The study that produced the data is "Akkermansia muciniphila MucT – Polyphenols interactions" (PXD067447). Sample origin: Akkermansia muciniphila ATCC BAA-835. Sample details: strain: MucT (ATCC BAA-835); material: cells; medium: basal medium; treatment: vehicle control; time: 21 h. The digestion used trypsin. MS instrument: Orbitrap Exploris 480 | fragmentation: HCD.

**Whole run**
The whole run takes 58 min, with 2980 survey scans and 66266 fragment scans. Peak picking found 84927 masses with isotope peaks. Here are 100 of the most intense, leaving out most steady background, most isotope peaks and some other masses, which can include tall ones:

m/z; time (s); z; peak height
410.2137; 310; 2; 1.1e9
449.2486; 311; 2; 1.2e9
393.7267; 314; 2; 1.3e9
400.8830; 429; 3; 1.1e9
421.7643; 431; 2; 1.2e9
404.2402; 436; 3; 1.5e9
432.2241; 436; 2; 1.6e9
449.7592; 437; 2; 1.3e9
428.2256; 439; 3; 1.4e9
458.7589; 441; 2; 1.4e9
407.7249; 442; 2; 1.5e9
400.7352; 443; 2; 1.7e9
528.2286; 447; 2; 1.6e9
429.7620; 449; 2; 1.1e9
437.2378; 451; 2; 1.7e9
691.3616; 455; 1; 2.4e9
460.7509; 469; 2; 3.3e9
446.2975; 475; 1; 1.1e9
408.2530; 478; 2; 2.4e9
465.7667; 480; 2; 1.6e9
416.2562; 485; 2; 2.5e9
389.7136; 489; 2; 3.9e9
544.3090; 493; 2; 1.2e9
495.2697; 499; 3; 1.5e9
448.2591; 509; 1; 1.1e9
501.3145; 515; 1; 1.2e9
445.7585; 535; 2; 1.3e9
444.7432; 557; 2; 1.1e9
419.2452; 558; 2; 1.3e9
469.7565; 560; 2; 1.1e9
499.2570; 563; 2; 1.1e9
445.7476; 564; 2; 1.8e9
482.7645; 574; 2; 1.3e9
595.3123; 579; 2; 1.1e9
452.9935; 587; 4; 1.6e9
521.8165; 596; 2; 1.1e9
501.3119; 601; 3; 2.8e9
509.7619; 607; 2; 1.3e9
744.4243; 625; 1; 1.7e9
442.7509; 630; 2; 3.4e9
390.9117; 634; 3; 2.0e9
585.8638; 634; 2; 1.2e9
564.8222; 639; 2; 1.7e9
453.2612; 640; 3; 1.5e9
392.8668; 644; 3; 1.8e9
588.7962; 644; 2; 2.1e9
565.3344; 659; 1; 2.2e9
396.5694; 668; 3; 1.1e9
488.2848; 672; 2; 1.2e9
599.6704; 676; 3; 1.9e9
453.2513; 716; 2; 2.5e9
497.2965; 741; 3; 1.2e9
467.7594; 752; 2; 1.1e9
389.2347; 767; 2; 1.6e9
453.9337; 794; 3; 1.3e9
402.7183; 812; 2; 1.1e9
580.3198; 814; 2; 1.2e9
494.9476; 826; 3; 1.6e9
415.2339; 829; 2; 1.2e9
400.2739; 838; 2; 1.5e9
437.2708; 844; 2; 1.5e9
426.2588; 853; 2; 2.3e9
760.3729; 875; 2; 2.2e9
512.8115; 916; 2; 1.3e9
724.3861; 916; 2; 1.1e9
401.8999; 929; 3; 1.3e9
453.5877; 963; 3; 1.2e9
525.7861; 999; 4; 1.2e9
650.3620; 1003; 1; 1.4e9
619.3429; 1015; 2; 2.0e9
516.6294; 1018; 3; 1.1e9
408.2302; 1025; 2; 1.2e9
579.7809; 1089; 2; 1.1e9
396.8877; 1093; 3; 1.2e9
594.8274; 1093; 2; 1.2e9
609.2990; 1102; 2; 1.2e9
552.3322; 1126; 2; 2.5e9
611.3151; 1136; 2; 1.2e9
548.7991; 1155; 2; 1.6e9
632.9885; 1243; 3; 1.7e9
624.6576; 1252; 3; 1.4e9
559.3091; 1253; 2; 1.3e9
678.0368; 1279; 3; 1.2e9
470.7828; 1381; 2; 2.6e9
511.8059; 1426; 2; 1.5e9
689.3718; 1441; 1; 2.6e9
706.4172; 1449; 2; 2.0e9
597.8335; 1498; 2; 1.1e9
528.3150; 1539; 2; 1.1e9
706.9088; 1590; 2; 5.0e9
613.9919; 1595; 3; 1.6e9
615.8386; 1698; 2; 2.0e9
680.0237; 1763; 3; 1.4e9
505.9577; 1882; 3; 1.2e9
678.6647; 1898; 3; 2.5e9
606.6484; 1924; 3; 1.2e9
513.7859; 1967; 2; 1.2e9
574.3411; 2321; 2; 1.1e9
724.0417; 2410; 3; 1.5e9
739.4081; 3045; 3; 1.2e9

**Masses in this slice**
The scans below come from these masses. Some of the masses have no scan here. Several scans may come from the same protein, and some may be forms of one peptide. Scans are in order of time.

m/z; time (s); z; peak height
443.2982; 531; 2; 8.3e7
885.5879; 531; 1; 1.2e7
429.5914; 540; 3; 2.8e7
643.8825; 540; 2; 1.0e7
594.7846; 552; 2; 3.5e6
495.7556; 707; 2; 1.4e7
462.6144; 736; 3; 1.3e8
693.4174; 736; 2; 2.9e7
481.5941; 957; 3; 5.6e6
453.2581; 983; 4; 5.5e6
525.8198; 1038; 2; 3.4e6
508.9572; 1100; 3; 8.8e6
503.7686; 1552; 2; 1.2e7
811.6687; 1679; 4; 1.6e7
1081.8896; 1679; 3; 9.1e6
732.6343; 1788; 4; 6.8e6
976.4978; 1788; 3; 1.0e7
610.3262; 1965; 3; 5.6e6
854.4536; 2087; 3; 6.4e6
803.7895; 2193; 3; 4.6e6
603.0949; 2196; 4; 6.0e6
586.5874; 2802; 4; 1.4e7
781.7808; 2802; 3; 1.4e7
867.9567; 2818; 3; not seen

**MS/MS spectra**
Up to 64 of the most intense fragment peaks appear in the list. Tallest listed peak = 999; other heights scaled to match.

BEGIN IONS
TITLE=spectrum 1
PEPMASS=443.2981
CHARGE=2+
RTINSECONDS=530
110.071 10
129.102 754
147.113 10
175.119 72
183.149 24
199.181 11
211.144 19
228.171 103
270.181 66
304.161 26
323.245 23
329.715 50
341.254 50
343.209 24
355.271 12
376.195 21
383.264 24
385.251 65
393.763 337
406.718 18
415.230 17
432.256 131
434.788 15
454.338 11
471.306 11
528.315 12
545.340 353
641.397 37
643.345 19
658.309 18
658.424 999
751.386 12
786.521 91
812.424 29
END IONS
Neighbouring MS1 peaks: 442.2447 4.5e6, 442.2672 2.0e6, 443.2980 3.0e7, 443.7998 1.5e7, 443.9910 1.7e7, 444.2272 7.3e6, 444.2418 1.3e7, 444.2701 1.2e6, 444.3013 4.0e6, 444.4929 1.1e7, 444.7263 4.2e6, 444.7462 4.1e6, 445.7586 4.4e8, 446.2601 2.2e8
Annotation: {"658.424": "y5", "545.340": "y4", "393.763": "y6^2", "432.256": "y3", "228.171": "b2", "786.521": "y6", "175.119": "y1", "385.251": "y6-17^2", "341.254": "b3", "329.715": "y5^2", "641.397": "y5-17", "304.161": "y2", "323.245": "b3-18", "211.144": "b2-17", "415.230": "y3-17", "434.788": "precursor-17^2", "528.315": "y4-17", "355.271": "int. KLL", "454.338": "b4"}
Peptide: VKLLKER (0.99)
Protein: Small basic protein (Amuc_0243, B2UMD7)
Likely also present: THREVQPIPEDKPAR, charge 4, m/z 443.99; its peaks: y3 343.209, y4 471.306, b6 751.386, y7 812.424

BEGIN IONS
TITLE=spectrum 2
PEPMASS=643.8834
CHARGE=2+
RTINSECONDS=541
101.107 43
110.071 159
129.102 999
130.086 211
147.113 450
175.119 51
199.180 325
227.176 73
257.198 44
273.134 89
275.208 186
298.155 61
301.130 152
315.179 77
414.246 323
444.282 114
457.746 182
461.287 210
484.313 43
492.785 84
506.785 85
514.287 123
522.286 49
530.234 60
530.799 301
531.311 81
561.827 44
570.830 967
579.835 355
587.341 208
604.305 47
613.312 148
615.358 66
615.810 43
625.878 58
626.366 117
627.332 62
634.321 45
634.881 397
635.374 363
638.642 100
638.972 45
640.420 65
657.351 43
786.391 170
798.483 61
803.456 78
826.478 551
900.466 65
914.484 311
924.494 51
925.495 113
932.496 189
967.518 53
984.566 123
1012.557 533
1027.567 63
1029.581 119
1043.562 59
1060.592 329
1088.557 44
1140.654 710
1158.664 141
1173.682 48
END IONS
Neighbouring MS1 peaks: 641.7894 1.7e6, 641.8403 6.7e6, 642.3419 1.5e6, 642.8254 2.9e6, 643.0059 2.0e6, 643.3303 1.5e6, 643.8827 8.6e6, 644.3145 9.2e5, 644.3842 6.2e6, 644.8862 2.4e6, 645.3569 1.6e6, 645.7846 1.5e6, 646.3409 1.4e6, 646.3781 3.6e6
Annotation: {"129.102": "y1-18", "570.830": "b9^2", "1140.654": "b9", "826.478": "b7", "1012.557": "b8", "147.113": "y1", "634.881": "precursor-18^2", "635.374": "precursor-17^2", "1060.592": "y8", "199.180": "a2", "414.246": "int. KER", "914.484": "y7-18", "530.799": "y8^2", "130.086": "y1-17", "461.287": "y3", "587.341": "y9^2", "932.496": "y7", "275.208": "y2", "457.746": "y7-18^2", "984.566": "a8", "506.785": "b8^2", "803.456": "y6", "315.179": "int. WK", "227.176": "b2", "640.420": "b5", "798.483": "a7", "1043.562": "y8-17", "522.286": "y8-17^2", "1173.682": "y9", "561.827": "b9-18^2", "257.198": "y2-18", "101.107": "immonium K", "484.313": "b4"}
Peptide: LLKERGEWKK (0.99)
Protein: Small basic protein (Amuc_0243, B2UMD7)

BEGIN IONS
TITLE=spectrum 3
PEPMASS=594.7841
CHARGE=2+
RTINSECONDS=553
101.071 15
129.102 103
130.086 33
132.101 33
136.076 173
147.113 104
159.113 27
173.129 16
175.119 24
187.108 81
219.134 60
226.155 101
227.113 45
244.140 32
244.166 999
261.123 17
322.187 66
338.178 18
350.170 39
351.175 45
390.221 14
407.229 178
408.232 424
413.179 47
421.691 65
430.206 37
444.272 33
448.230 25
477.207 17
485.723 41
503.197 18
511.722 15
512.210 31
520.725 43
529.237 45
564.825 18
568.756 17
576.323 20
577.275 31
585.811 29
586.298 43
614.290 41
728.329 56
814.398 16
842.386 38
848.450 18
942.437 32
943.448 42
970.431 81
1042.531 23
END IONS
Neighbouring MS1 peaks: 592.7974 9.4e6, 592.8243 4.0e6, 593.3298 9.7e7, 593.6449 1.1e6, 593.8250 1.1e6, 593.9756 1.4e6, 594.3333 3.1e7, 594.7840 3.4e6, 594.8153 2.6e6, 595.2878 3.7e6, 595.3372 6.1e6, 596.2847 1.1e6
Annotation: {"970.431": "b9", "421.691": "b8^2", "219.134": "y2", "728.329": "b7", "413.179": "b8-17^2", "529.237": "b10^2", "227.113": "b2-17", "586.298": "a6", "520.725": "b10-17^2", "485.723": "b9^2", "614.290": "b6", "842.386": "b8", "132.101": "y1", "942.437": "a9", "244.140": "b2", "477.207": "b9-17^2", "101.071": "immonium Q"}
Peptide: SRPSGENNQSI (0.99)
Protein: von Willebrand factor type A (Amuc_1164, B2URA4)

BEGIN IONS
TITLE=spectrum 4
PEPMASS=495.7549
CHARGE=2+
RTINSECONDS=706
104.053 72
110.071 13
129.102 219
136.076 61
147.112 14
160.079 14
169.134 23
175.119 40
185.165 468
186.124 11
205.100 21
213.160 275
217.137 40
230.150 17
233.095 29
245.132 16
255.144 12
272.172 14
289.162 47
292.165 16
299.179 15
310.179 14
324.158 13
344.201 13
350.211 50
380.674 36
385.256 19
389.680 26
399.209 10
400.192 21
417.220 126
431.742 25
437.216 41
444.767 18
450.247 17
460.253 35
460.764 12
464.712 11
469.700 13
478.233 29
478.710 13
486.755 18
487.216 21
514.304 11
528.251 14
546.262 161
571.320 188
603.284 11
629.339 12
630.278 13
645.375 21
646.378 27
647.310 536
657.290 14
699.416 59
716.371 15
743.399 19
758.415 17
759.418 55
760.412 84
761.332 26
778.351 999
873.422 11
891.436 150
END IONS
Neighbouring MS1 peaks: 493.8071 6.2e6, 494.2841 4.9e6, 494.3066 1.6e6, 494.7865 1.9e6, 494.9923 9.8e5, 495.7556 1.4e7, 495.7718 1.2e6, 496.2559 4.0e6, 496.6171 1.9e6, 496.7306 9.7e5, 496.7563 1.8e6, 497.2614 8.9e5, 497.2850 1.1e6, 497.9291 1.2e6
Annotation: {"778.351": "y7", "647.310": "y6", "185.165": "a2", "213.160": "b2", "546.262": "y5", "891.436": "y8", "417.220": "y4", "104.053": "immonium M", "289.162": "y3", "437.216": "y8-18^2", "175.119": "y1", "217.137": "int. LM-28", "380.674": "y7-18^2", "233.095": "int. MT", "389.680": "y7^2", "761.332": "y7-17", "400.192": "y4-17", "205.100": "int. MT-28", "486.755": "precursor-18^2", "245.132": "int. LM", "528.251": "y5-18", "324.158": "y6^2", "630.278": "y6-17", "344.201": "b3", "873.422": "y8-18", "399.209": "y4-18"}
Peptide: VLMTEQGGR (0.99)
Protein: Citramalate synthase (Amuc_2039, B2UP78)

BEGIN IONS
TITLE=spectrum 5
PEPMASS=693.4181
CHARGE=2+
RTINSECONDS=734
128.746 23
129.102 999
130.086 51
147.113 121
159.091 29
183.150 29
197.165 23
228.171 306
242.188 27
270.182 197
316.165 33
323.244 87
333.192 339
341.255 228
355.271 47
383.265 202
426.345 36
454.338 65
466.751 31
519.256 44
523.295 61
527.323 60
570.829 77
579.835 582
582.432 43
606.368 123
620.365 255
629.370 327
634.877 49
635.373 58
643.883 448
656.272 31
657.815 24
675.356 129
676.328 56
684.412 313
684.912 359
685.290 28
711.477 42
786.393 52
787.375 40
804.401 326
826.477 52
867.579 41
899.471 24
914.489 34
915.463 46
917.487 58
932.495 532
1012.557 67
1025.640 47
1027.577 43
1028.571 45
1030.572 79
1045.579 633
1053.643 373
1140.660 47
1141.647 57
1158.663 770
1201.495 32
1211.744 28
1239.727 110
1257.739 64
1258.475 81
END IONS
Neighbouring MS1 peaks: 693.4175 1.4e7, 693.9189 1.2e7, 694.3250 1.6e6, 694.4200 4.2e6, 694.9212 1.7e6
Against scan 1, this peptide measures about 500.24 Da heavier. The peaks in common include scan 1's b2, b3 and b4. Moved by the same mass: scan 1's y1 to 675.356 (y5 here), y2 to 804.401 (y6 here), y3 to 932.495 (y7 here), y4 to 1045.579 (y8 here), y5 to 1158.663 (y9 here).
Annotation: {"129.102": "y1-18", "1158.663": "y9", "1045.579": "y8", "579.835": "y9^2", "932.495": "y7", "643.883": "y10^2", "1053.643": "b9", "684.912": "precursor-18^2 13C", "333.192": "y2", "804.401": "y6", "684.412": "precursor-18^2", "228.171": "b2", "620.365": "b10^2", "341.255": "b3", "675.356": "y5", "147.113": "y1", "1239.727": "b10", "323.244": "b3-18", "570.829": "y9-18^2", "454.338": "b4", "523.295": "y8^2", "527.323": "b9^2", "635.373": "y10-17^2", "1141.647": "y9-17", "786.393": "y6-18", "130.086": "y1-17", "634.877": "y10-18^2", "355.271": "int. KLL", "1140.660": "y9-18", "1025.640": "a9", "915.463": "y7-17", "519.256": "y4", "582.432": "b5", "1027.577": "y8-18", "711.477": "b6", "867.579": "b7", "787.375": "y6-17", "426.345": "a4", "914.489": "y7-18", "316.165": "y2-17", "466.751": "y7^2", "159.091": "immonium W", "242.188": "int. KL"}
Peptide: VKLLKERGEWK (0.99)
Protein: Small basic protein (Amuc_0243, B2UMD7)

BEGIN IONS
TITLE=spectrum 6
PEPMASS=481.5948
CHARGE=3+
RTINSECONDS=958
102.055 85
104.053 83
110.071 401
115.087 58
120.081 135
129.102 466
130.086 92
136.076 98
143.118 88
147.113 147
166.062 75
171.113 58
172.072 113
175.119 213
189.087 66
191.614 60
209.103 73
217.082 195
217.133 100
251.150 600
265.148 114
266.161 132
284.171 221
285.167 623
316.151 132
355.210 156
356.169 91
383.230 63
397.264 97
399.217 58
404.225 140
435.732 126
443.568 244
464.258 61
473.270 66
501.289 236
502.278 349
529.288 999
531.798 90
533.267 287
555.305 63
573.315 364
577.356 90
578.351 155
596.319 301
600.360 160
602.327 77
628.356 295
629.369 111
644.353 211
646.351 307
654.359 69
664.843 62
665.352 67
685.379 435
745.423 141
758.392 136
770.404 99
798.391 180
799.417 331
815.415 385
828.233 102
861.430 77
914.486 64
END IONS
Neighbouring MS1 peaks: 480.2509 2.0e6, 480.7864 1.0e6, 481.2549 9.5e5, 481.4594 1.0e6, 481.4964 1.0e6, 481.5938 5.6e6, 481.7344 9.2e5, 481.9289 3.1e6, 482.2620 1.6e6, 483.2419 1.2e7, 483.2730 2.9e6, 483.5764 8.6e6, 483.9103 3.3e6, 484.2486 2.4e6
Annotation: {"529.288": "b4", "285.167": "b2", "129.102": "y1-18", "685.379": "b6", "110.071": "immonium H", "815.415": "y8", "573.315": "y5", "502.278": "y4", "799.417": "b7", "628.356": "b5", "501.289": "a4", "284.171": "y2", "644.353": "y6", "798.391": "y8-17", "600.360": "a5", "355.210": "y3", "147.113": "y1", "758.392": "y7", "120.081": "immonium F", "266.161": "y2-18", "435.732": "b8^2", "265.148": "b4^2", "172.072": "int. GN", "130.086": "y1-17", "356.169": "int. FAH", "209.103": "int. AH", "914.486": "y9", "191.614": "b3^2"}
Peptide: RQPFVGNAAFAHK (0.99)
Protein: Citramalate synthase (Amuc_2039, B2UP78)

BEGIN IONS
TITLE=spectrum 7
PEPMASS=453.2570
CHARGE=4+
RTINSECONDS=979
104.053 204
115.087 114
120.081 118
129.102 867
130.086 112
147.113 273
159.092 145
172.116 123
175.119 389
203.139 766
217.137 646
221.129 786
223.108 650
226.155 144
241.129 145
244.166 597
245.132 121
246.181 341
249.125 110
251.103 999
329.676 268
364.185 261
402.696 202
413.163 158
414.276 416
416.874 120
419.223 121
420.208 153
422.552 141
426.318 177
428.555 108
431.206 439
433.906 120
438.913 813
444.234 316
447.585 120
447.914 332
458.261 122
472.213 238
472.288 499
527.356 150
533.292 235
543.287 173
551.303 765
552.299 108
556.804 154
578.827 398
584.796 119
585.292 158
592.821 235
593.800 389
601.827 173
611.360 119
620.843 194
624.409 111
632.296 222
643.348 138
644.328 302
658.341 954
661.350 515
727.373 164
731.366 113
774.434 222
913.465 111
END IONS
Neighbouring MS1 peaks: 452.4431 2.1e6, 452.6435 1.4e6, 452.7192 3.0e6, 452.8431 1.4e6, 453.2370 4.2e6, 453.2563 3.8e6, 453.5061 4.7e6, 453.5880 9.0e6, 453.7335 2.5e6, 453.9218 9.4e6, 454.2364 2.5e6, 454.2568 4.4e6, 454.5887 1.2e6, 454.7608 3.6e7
Annotation: {"129.102": "y1-18", "244.166": "y2", "414.276": "y4", "593.800": "b10^2", "147.113": "y1", "472.213": "b4", "727.373": "b13^2", "585.292": "b10-17^2", "527.356": "y5", "159.092": "immonium W", "226.155": "y2-18", "584.796": "b10-18^2", "130.086": "y1-17", "624.409": "y6", "428.555": "b11^3"}
Peptide: ERGEWKKGQSPLGLPK (0.90)
Protein: Small basic protein (Amuc_0243, B2UMD7)
Likely also present: TRWMGVRPTVR, charge 3, m/z 453.59; its peaks: y1 175.119, b3 444.234, y4 472.288, b5 632.296, b6 731.366

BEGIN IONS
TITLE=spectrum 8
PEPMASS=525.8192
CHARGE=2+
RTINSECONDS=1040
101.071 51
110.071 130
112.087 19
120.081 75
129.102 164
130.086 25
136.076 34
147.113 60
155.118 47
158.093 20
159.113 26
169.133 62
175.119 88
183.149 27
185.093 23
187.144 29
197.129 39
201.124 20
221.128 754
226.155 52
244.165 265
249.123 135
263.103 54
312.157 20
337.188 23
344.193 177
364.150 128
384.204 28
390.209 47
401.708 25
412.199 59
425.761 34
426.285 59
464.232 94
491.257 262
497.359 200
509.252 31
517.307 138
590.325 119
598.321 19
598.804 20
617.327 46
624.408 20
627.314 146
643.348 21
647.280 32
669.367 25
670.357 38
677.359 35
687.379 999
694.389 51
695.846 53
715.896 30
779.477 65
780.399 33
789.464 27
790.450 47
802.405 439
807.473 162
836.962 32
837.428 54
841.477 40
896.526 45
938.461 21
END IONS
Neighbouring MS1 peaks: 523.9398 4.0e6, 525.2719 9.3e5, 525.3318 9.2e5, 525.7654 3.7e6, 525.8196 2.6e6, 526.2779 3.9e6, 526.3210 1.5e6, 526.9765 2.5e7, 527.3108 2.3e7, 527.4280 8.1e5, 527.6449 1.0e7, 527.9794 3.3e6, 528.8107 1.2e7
Compared with scan 7, this peptide measures about 759.38 Da lighter. The peaks in common include scan 7's y1, y2 and y6.
Annotation: {"244.165": "y2", "129.102": "y1-18", "807.473": "b8", "517.307": "precursor-17^2", "779.477": "a8", "147.113": "y1", "226.155": "y2-18", "101.071": "immonium Q", "694.389": "b7", "790.450": "b8-17", "155.118": "b1", "896.526": "y9", "677.359": "b7-17", "789.464": "b8-18", "130.086": "y1-17", "624.408": "y6"}
Peptide: (+26)-KGQSPLGLPK (0.85)
Protein: Small basic protein (Amuc_0243, B2UMD7)

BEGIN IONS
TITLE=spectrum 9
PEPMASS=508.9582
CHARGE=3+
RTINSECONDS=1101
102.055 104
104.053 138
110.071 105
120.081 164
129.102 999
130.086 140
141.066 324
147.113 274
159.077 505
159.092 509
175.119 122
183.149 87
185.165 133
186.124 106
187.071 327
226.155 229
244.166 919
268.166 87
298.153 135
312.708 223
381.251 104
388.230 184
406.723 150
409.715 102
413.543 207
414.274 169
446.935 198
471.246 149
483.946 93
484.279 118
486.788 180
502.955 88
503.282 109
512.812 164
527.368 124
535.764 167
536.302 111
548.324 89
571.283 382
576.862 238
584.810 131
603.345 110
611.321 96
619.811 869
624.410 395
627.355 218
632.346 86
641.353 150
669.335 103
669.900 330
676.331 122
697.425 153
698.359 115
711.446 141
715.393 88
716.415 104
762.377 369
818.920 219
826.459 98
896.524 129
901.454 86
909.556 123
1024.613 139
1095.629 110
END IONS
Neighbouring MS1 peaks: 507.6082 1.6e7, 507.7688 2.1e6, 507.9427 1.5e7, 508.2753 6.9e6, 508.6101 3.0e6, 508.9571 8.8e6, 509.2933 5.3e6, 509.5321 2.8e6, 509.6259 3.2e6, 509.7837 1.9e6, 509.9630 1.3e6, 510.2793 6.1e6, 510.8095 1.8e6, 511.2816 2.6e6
Relative to scan 7, this peptide measures about 285.15 Da lighter. The peaks in common include scan 7's y1, y2, y4 and y6. Moved by the same mass, divided by the ion's charge: scan 7's b4 to 187.071 (b2 here), b13^2 to 584.810 (b11^2 here).
Annotation: {"129.102": "y1-18", "244.166": "y2", "159.092": "immonium W", "159.077": "a2", "624.410": "y6", "669.900": "y12^2", "187.071": "b2", "147.113": "y1", "576.862": "y11^2", "226.155": "y2-18", "312.708": "y6^2", "446.935": "y12^3", "414.274": "y4", "512.812": "y10^2", "641.353": "b12^2", "711.446": "y7", "130.086": "y1-17", "1024.613": "y10", "584.810": "b11^2", "896.524": "y9", "503.282": "precursor-17^3", "186.124": "int. KG", "381.251": "int. PLGL", "102.055": "immonium E", "669.335": "b6-17", "502.955": "precursor-18^3", "268.166": "int. PLG", "632.346": "b12-18^2", "901.454": "b8"}
Peptide: GEWKKGQSPLGLPK (0.99)
Protein: Small basic protein (Amuc_0243, B2UMD7)

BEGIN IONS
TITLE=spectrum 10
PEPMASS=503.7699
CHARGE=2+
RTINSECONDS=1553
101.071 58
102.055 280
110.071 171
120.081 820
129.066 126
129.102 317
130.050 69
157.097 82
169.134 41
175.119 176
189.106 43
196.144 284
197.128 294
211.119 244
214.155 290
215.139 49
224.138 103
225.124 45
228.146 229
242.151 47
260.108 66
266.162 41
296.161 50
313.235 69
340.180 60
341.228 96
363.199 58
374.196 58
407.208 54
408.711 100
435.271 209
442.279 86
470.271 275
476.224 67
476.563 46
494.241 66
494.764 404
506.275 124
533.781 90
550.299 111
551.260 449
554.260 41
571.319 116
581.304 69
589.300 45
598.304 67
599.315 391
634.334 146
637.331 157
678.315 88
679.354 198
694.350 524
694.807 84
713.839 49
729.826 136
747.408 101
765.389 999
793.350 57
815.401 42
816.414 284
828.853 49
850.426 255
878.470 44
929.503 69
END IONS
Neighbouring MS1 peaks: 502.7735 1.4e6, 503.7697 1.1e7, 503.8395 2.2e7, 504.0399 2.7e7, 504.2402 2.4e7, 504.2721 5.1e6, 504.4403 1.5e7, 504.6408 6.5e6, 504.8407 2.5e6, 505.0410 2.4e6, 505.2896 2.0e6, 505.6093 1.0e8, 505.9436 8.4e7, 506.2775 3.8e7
Annotation: {"765.389": "y7", "120.081": "immonium F", "694.350": "y6", "494.764": "precursor-18^2", "214.155": "a2", "435.271": "y3", "175.119": "y1", "637.331": "y5", "129.066": "int. AG", "550.299": "y4", "224.138": "b2-18", "101.071": "a1", "374.196": "y7-18^2", "296.161": "b3-17", "242.151": "b2", "225.124": "b2-17", "878.470": "y8", "815.401": "b8-17", "554.260": "b6-18"}
Peptide: QIAGSDFLR (0.99)
Protein: Phospholipid/glycerol acyltransferase (Amuc_0339, B2UMX2)
Likely also present: GVCLQVMTR, charge 2, m/z 503.76; its peaks: b2 157.097, b3 260.108, y3 407.208, y4 506.275, y5 634.334, y7 850.426

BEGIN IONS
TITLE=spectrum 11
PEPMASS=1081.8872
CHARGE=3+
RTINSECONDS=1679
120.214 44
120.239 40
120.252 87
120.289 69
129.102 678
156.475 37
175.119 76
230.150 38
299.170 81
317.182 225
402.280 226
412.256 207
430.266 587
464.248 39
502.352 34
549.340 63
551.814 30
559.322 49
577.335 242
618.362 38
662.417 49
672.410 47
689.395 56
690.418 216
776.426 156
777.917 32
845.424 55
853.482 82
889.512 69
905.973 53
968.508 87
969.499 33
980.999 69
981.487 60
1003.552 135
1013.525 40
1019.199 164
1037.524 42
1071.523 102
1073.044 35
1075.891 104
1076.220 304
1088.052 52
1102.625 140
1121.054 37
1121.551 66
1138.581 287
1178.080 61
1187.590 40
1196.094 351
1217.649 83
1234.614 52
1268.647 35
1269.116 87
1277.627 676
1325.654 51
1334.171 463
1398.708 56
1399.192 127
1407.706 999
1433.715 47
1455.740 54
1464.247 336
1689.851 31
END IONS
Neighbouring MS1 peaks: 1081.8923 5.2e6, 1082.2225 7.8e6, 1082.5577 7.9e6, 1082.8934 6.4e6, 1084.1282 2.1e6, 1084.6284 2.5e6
Annotation: {"1407.706": "y25^2", "1277.627": "y23^2", "430.266": "b4", "1334.171": "y24^2", "1196.094": "y22^2", "1464.247": "y26^2", "1076.220": "precursor-17^3", "1138.581": "y21^2", "577.335": "b5", "402.280": "y3", "317.182": "b3", "690.418": "b6", "412.256": "b4-18", "1019.199": "y27^3", "776.426": "y7", "1102.625": "y10", "1003.552": "y9", "1399.192": "y25-17^2", "1075.891": "precursor-18^3", "1071.523": "b19^2", "968.508": "b8", "1269.116": "b23-18^2", "1217.649": "y11", "853.482": "b7", "299.170": "b3-18", "175.119": "y1", "889.512": "y8", "980.999": "y18^2", "1121.551": "b20^2 13C", "549.340": "a5", "1178.080": "b21^2", "689.395": "y6", "1398.708": "y25-18^2", "845.424": "y16^2", "1455.740": "y26-17^2", "905.973": "b16^2", "1234.614": "b22^2", "1088.052": "y20^2", "1325.654": "y24-17^2", "559.322": "b5-18", "672.410": "b6-18", "1433.715": "y13", "1037.524": "y19^2", "1187.590": "y22-17^2", "618.362": "y5", "230.150": "int. TK", "1121.054": "b20^2", "777.917": "b13^2", "1689.851": "y16", "551.814": "y10^2"}
Peptide: STKIFLYDTTLRDGAQSEDVNLSATDKVR (0.99)
Protein: Citramalate synthase (Amuc_2039, B2UP78)

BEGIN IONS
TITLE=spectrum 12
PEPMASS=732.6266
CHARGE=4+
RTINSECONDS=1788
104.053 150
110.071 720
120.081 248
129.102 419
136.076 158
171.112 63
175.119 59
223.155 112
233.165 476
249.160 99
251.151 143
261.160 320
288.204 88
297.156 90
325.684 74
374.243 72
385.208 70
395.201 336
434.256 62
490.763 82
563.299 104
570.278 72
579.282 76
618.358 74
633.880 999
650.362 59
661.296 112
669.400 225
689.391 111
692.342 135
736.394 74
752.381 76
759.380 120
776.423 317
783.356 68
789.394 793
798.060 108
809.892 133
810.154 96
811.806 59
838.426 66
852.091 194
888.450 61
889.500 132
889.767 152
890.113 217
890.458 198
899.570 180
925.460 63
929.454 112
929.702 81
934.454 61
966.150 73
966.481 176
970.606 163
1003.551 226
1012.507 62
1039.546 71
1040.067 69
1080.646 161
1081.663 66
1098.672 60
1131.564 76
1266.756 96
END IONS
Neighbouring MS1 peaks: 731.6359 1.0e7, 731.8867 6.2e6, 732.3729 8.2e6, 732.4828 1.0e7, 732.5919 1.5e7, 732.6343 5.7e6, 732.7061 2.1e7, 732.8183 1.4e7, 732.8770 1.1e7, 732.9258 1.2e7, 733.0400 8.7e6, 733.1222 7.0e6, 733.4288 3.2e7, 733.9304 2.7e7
Against scan 11, the neutral mass is about 316.16 Da lighter. The peaks in common include that scan's y1, y5, y6, y7, y8 and y9.
Annotation: {"233.165": "a2", "261.160": "b2", "776.423": "y7", "120.081": "immonium F", "1003.551": "y9", "852.091": "y23^3", "136.076": "immonium Y", "889.767": "y24^3", "889.500": "y8", "759.380": "y21^3", "689.391": "y6", "618.358": "y5", "374.243": "b3", "175.119": "y1"}
Peptide: IFLYDTTLRDGAQSEDVNLSATDKVR (0.90)
Protein: Citramalate synthase (Amuc_2039, B2UP78)
Likely also present: GAAPAQAGKLLAELR, charge 2, m/z 733.43; its peaks: y2 288.204, b4 297.156, y8 899.570, y9 970.606, y12 1266.756

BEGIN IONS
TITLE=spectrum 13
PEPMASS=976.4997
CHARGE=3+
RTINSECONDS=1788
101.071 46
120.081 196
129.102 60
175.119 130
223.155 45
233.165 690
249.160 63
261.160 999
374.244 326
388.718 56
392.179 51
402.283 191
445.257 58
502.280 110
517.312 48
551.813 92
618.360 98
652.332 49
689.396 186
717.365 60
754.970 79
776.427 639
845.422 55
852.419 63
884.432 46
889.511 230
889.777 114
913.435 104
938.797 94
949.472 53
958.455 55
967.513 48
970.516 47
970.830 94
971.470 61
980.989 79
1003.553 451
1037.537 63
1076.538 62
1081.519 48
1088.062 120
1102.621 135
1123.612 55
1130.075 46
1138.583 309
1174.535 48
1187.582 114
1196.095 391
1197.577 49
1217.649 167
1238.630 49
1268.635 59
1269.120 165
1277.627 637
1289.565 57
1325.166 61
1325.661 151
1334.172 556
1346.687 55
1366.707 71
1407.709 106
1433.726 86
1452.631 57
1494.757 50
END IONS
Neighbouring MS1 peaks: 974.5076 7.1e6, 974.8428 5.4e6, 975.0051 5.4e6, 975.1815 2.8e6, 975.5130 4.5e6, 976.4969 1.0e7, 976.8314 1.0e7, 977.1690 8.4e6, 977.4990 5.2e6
Same neutral mass as scan 12, in a different charge state and at about the same time. Shared peaks include that scan's b3, y1, y5, y6, y7, y8, y9 and y24^3.
Annotation: {"261.160": "b2", "233.165": "a2", "776.427": "y7", "1277.627": "y23^2", "1334.172": "y24^2", "1003.553": "y9", "1196.095": "y22^2", "374.244": "b3", "1138.583": "y21^2", "889.511": "y8", "120.081": "immonium F", "402.283": "y3", "689.396": "y6", "1217.649": "y11", "1269.120": "y23-17^2", "1325.661": "y24-17^2", "1102.621": "y10", "175.119": "y1", "1088.062": "y20^2", "889.777": "y24^3", "1187.582": "y22-17^2", "502.280": "y9^2", "1407.709": "y25^2", "913.435": "b16^2", "618.360": "y5", "938.797": "y25^3", "970.830": "precursor-17^3", "551.813": "y10^2", "1433.726": "y13", "980.989": "y18^2", "1366.707": "b12", "1037.537": "y19^2", "1076.538": "b19^2", "1325.166": "y24-18^2", "717.365": "y13^2", "1268.635": "y23-18^2", "445.257": "y8^2", "388.718": "y7^2", "845.422": "y16^2", "1123.612": "b9", "1346.687": "y12", "392.179": "int. LYD", "1494.757": "b13", "652.332": "b5", "1238.630": "b10", "1197.577": "b22-17^2", "967.513": "b8", "517.312": "y4", "1130.075": "y21-17^2", "101.071": "immonium Q"}
Peptide: IFLYDTTLRDGAQSEDVNLSATDKVR (0.99)
Protein: Citramalate synthase (Amuc_2039, B2UP78)

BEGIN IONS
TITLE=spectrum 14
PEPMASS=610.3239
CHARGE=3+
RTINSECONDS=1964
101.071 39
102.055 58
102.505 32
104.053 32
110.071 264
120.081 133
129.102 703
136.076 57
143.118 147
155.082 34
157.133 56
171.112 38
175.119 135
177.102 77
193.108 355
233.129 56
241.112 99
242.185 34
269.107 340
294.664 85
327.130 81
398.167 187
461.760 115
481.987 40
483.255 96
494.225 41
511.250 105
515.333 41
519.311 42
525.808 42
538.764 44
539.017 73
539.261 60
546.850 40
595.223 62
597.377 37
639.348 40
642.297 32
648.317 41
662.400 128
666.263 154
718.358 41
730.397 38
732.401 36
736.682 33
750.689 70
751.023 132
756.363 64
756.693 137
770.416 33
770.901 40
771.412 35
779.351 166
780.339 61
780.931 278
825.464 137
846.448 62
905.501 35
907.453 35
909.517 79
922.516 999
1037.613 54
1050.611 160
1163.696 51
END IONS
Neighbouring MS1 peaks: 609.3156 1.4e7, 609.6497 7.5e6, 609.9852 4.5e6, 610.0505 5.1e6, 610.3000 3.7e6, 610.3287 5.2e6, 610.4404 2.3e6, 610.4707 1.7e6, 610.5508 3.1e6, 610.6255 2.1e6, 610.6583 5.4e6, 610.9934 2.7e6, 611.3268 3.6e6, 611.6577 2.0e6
Annotation: {"922.516": "y7", "269.107": "b2", "780.931": "y13^2", "110.071": "immonium H", "398.167": "int. PDNA", "779.351": "b7", "1050.611": "y8", "666.263": "b6", "825.464": "y6", "175.119": "y1", "120.081": "immonium F", "662.400": "y5", "461.760": "y7^2", "511.250": "int. PDNAL", "241.112": "a2", "327.130": "int. PDN", "846.448": "y14^2", "595.223": "b5", "136.076": "immonium Y", "1163.696": "y9", "525.808": "y8^2", "515.333": "y4", "639.348": "int. PDNALK", "732.401": "y12^2", "907.453": "b8", "905.501": "y7-17", "242.185": "int. LK", "104.053": "immonium M"}
Peptide: HMPDNALKPYFNILR (0.99)
Protein: Citramalate synthase (Amuc_2039, B2UP78)

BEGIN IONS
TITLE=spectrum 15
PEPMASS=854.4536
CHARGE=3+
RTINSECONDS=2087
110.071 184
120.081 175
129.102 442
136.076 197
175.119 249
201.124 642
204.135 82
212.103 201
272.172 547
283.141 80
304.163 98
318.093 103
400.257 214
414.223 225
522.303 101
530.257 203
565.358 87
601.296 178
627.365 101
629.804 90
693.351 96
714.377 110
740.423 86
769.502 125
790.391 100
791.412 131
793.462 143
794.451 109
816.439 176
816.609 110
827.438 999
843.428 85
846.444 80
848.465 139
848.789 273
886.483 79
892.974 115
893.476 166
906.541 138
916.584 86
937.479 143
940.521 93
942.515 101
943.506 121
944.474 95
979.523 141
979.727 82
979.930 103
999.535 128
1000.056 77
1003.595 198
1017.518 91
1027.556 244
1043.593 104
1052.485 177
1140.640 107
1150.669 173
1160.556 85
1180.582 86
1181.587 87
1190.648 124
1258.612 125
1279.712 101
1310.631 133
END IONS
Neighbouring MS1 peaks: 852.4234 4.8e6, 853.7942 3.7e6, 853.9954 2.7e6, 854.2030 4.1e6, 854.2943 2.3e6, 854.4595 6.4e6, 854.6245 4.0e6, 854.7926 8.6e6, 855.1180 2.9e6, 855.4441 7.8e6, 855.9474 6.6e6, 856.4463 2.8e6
Annotation: {"175.119": "y1", "136.076": "immonium Y", "110.071": "immonium H", "793.462": "y6", "906.541": "y7", "791.412": "b6", "1043.593": "y8", "522.303": "y8^2", "1017.518": "b8", "1180.582": "y18-17^2"}
Peptide: ALTRWYPELEQMHLIDYKVR (0.90)
Protein: Citramalate synthase (Amuc_2039, B2UP78)
Likely also present: DDSLEFSFGAKLPVGK, charge 2, m/z 855.44; its peaks: y2 204.135, b3 318.093, y4 400.257, y10 1003.595, y11 1150.669, y12 1279.712, b12 1310.631

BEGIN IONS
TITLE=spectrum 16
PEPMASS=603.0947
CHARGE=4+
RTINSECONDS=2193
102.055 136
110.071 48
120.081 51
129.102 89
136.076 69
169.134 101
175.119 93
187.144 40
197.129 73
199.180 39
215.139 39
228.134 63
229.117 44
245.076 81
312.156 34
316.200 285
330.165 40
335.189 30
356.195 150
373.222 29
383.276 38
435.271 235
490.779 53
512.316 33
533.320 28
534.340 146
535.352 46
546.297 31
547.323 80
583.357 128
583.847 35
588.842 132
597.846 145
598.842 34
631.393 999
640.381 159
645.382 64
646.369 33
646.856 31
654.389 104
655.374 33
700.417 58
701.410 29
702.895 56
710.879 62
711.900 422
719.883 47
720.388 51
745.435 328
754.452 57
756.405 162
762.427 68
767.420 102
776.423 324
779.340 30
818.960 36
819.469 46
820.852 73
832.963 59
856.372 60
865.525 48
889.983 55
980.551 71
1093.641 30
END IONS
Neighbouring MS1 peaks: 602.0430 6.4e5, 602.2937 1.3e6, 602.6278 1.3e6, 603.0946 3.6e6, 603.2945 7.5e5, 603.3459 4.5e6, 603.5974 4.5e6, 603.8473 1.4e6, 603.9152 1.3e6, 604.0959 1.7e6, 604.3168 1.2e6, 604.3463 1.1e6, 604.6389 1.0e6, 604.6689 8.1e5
Annotation: {"631.393": "y5", "711.900": "b13^2", "745.435": "y6", "776.423": "b14^2", "316.200": "y5^2", "435.271": "y3", "640.381": "b6", "534.340": "y4", "597.846": "b11^2", "102.055": "immonium E", "588.842": "b11-18^2", "583.357": "b5", "654.389": "b12^2", "767.420": "b14-18^2", "169.134": "int. PV-28", "175.119": "y1", "245.076": "int. DE", "547.323": "b10^2", "197.129": "int. PV", "980.551": "b9", "645.382": "b12-18^2", "228.134": "int. LN", "832.963": "b15^2", "702.895": "b13-18^2", "889.983": "b16^2", "490.779": "b9^2", "120.081": "immonium F", "865.525": "b8", "229.117": "int. DL", "330.165": "int. DLT", "187.144": "int. LT-28", "215.139": "int. LT", "199.180": "a2", "383.276": "b3", "312.156": "int. DLT-18", "598.842": "precursor-17^4", "512.316": "b4", "1093.641": "b10", "373.222": "y6^2"}
Peptide: LLREAGPKDLTLDELNPVFLR (0.99)
Protein: ATP-dependent dethiobiotin synthetase BioD (bioD, B2UNC5)

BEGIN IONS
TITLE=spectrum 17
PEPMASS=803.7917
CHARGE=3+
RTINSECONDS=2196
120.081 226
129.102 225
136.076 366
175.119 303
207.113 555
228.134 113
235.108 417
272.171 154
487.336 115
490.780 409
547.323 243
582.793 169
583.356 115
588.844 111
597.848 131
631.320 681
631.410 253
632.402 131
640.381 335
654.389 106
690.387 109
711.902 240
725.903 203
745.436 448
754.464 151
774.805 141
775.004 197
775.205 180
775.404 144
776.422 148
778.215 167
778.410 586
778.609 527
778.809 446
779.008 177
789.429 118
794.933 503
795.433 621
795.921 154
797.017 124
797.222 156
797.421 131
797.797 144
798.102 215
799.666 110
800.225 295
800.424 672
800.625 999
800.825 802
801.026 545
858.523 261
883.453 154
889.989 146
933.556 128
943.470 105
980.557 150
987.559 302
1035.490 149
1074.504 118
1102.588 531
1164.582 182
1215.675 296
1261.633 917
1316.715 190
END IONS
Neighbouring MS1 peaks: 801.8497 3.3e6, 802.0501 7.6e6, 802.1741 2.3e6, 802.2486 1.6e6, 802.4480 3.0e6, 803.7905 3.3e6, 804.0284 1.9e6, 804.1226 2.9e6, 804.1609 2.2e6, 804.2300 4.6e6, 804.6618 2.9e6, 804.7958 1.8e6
Same neutral mass as scan 16, in a different charge state and at about the same time. The peaks in common include that scan's b10^2, b11^2, b12^2, b13^2, b14^2, b16^2, y1 and y6.
Annotation: {"1102.588": "y9", "745.436": "y6", "490.780": "b9^2", "640.381": "b6", "175.119": "y1", "987.559": "y8", "1215.675": "y10", "858.523": "y7", "547.323": "b10^2", "711.902": "b13^2", "120.081": "immonium F", "1316.715": "y11", "980.557": "b9", "776.422": "b14^2", "889.989": "b16^2", "597.848": "b11^2", "583.356": "b5", "588.844": "b11-18^2", "654.389": "b12^2"}
Peptide: LLREAGPKDLTLDELNPVFLR (0.99)
Protein: ATP-dependent dethiobiotin synthetase BioD (bioD, B2UNC5)

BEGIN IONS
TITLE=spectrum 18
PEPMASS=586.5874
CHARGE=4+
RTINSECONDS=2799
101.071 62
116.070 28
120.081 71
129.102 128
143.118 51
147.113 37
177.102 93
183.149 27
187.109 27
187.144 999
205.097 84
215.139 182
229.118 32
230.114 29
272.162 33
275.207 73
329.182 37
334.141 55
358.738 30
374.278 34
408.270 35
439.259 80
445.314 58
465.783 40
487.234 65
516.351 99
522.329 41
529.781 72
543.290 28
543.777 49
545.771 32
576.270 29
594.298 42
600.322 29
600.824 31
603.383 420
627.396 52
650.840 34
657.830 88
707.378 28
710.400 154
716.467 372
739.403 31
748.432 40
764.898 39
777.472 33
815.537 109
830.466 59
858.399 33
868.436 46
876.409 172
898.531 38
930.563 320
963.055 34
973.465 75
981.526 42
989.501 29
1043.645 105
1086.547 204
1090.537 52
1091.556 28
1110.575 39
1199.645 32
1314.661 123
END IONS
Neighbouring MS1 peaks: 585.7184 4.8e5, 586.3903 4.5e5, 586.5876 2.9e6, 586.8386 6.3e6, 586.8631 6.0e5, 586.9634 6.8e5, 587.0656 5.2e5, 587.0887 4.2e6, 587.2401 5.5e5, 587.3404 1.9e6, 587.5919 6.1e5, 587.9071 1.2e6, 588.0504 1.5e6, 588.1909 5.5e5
Annotation: {"187.144": "a2", "603.383": "y6", "716.467": "y7", "930.563": "y9", "215.139": "b2", "710.400": "y20^3", "129.102": "y1-18", "815.537": "y8", "1043.645": "y10", "516.351": "y5", "177.102": "int. GF-28", "205.097": "int. GF", "275.207": "y2", "120.081": "immonium F", "445.314": "y4", "334.141": "int. GFE", "1090.537": "b10", "627.396": "y12^2", "594.298": "b11^2", "522.329": "y10^2", "465.783": "y9^2", "764.898": "b14^2", "898.531": "y17^2", "147.113": "y1", "329.182": "int. SAAV", "408.270": "y8^2", "963.055": "y18^2", "650.840": "b12^2", "374.278": "y3", "272.162": "b3", "777.472": "y15^2", "545.771": "b10^2", "229.118": "int. LD", "358.738": "y7^2", "230.114": "int. SAA", "707.378": "b13^2"}
Peptide: TLGFELEKGDPLLDVLSAAVKK (0.99)
Protein: Citramalate synthase (Amuc_2039, B2UP78)

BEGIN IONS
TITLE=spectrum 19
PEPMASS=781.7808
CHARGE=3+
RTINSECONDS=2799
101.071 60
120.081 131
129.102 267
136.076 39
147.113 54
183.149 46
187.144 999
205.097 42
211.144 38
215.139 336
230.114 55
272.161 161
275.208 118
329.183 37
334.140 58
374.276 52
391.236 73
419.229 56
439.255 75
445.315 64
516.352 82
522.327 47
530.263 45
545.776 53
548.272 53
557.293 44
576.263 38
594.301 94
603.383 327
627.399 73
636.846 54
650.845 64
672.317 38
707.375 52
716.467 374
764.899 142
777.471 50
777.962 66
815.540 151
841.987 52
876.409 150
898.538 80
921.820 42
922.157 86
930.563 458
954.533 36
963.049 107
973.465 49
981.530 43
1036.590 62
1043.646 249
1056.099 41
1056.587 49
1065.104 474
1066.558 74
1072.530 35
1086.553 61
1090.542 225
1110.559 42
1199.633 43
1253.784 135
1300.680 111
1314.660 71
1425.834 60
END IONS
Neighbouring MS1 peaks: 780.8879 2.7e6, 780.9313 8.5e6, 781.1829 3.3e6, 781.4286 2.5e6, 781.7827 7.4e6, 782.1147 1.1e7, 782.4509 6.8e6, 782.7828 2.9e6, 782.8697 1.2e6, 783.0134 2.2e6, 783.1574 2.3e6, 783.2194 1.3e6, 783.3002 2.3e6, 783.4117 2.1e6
Same neutral mass as scan 18, in a different charge state and at about the same time. The peaks in common include that scan's y8, y9, y10, y10^2, y12^2, y15^2, y17^2 and y18^2.
Annotation: {"187.144": "a2", "1065.104": "y20^2", "930.563": "y9", "716.467": "y7", "215.139": "b2", "603.383": "y6", "129.102": "y1-18", "1043.646": "y10", "1090.542": "b10", "272.161": "b3", "815.540": "y8", "764.899": "b14^2", "1253.784": "y12", "120.081": "immonium F", "275.208": "y2", "1300.680": "b12", "963.049": "y18^2", "594.301": "b11^2", "516.352": "y5", "898.538": "y17^2", "439.255": "int. DPLL", "391.236": "a4", "627.399": "y12^2", "445.315": "y4", "650.845": "b12^2", "1036.590": "y19^2", "1425.834": "y14", "334.140": "int. GFE", "419.229": "b4", "230.114": "int. SAA", "147.113": "y1", "545.776": "b10^2", "548.272": "b5", "841.987": "y16^2", "374.276": "y3", "777.471": "y15^2", "1056.587": "y20-17^2", "522.327": "y10^2", "183.149": "int. PL-28", "530.263": "b5-18", "205.097": "int. GF", "1056.099": "y20-18^2", "211.144": "int. PL", "329.183": "int. SAAV", "954.533": "y18-17^2", "1072.530": "b10-18"}
Peptide: TLGFELEKGDPLLDVLSAAVKK (0.99)
Protein: Citramalate synthase (Amuc_2039, B2UP78)

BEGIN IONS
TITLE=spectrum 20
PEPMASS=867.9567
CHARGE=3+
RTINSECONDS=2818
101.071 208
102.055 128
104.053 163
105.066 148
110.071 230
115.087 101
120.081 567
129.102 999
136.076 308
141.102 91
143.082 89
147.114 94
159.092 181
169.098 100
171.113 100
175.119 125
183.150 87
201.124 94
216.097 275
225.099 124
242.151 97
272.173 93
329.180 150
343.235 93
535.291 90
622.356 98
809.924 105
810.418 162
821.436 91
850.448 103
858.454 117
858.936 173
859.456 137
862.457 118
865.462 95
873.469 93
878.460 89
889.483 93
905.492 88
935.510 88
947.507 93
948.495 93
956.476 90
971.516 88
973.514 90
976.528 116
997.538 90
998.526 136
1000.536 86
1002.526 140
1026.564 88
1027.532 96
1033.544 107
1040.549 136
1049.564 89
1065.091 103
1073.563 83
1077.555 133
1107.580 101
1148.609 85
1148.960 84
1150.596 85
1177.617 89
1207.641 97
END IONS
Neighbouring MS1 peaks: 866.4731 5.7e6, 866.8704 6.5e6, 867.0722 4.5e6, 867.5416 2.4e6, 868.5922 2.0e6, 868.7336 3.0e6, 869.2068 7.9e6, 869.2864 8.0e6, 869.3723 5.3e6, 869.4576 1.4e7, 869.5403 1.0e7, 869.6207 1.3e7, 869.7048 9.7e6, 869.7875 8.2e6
Annotation: none made
Peptide: unidentified

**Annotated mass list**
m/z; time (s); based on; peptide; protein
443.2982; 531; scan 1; VKLLKER; Small basic protein (B2UMD7)
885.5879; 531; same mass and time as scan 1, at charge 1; VKLLKER; Small basic protein (B2UMD7)
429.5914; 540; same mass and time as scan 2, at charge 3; LLKERGEWKK; Small basic protein (B2UMD7)
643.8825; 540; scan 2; LLKERGEWKK; Small basic protein (B2UMD7)
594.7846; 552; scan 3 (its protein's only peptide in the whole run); SRPSGENNQSI; von Willebrand factor type A (B2URA4) (rests on one peptide)
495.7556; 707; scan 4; VLMTEQGGR; Citramalate synthase (B2UP78)
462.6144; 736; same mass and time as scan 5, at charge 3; VKLLKERGEWK; Small basic protein (B2UMD7)
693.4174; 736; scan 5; VKLLKERGEWK; Small basic protein (B2UMD7)
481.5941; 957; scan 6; RQPFVGNAAFAHK; Citramalate synthase (B2UP78)
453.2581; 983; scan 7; ERGEWKKGQSPLGLPK; Small basic protein (B2UMD7)
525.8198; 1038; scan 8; (+26)-KGQSPLGLPK; Small basic protein (B2UMD7)
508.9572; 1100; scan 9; GEWKKGQSPLGLPK; Small basic protein (B2UMD7)
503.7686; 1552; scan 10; QIAGSDFLR; Phospholipid/glycerol acyltransferase (B2UMX2)
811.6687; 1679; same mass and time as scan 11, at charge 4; STKIFLYDTTLRDGAQSEDVNLSATDKVR; Citramalate synthase (B2UP78)
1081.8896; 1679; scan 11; STKIFLYDTTLRDGAQSEDVNLSATDKVR; Citramalate synthase (B2UP78)
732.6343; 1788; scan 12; IFLYDTTLRDGAQSEDVNLSATDKVR; Citramalate synthase (B2UP78)
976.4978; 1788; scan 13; IFLYDTTLRDGAQSEDVNLSATDKVR; Citramalate synthase (B2UP78)
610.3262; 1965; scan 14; HMPDNALKPYFNILR; Citramalate synthase (B2UP78)
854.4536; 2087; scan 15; ALTRWYPELEQMHLIDYKVR; Citramalate synthase (B2UP78)
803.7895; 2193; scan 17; LLREAGPKDLTLDELNPVFLR; bioD
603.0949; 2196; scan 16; LLREAGPKDLTLDELNPVFLR; bioD
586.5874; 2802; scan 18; TLGFELEKGDPLLDVLSAAVKK; Citramalate synthase (B2UP78)
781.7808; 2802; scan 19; TLGFELEKGDPLLDVLSAAVKK; Citramalate synthase (B2UP78)
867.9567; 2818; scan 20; unknown; -

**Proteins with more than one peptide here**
- Scans 1, 2, 5, 7, 8 and 9: 6 peptides of Small basic protein (Amuc_0243, B2UMD7). These scans cover residues 26-46 of its 51 residues.
- Scans 4, 6, 11, 12, 13, 14, 15, 18 and 19: 7 peptides of Citramalate synthase (Amuc_2039, B2UP78). These scans cover residues 2-30, 289-301, 330-338, 347-368, 390-404 and 453-472 of its 544 residues.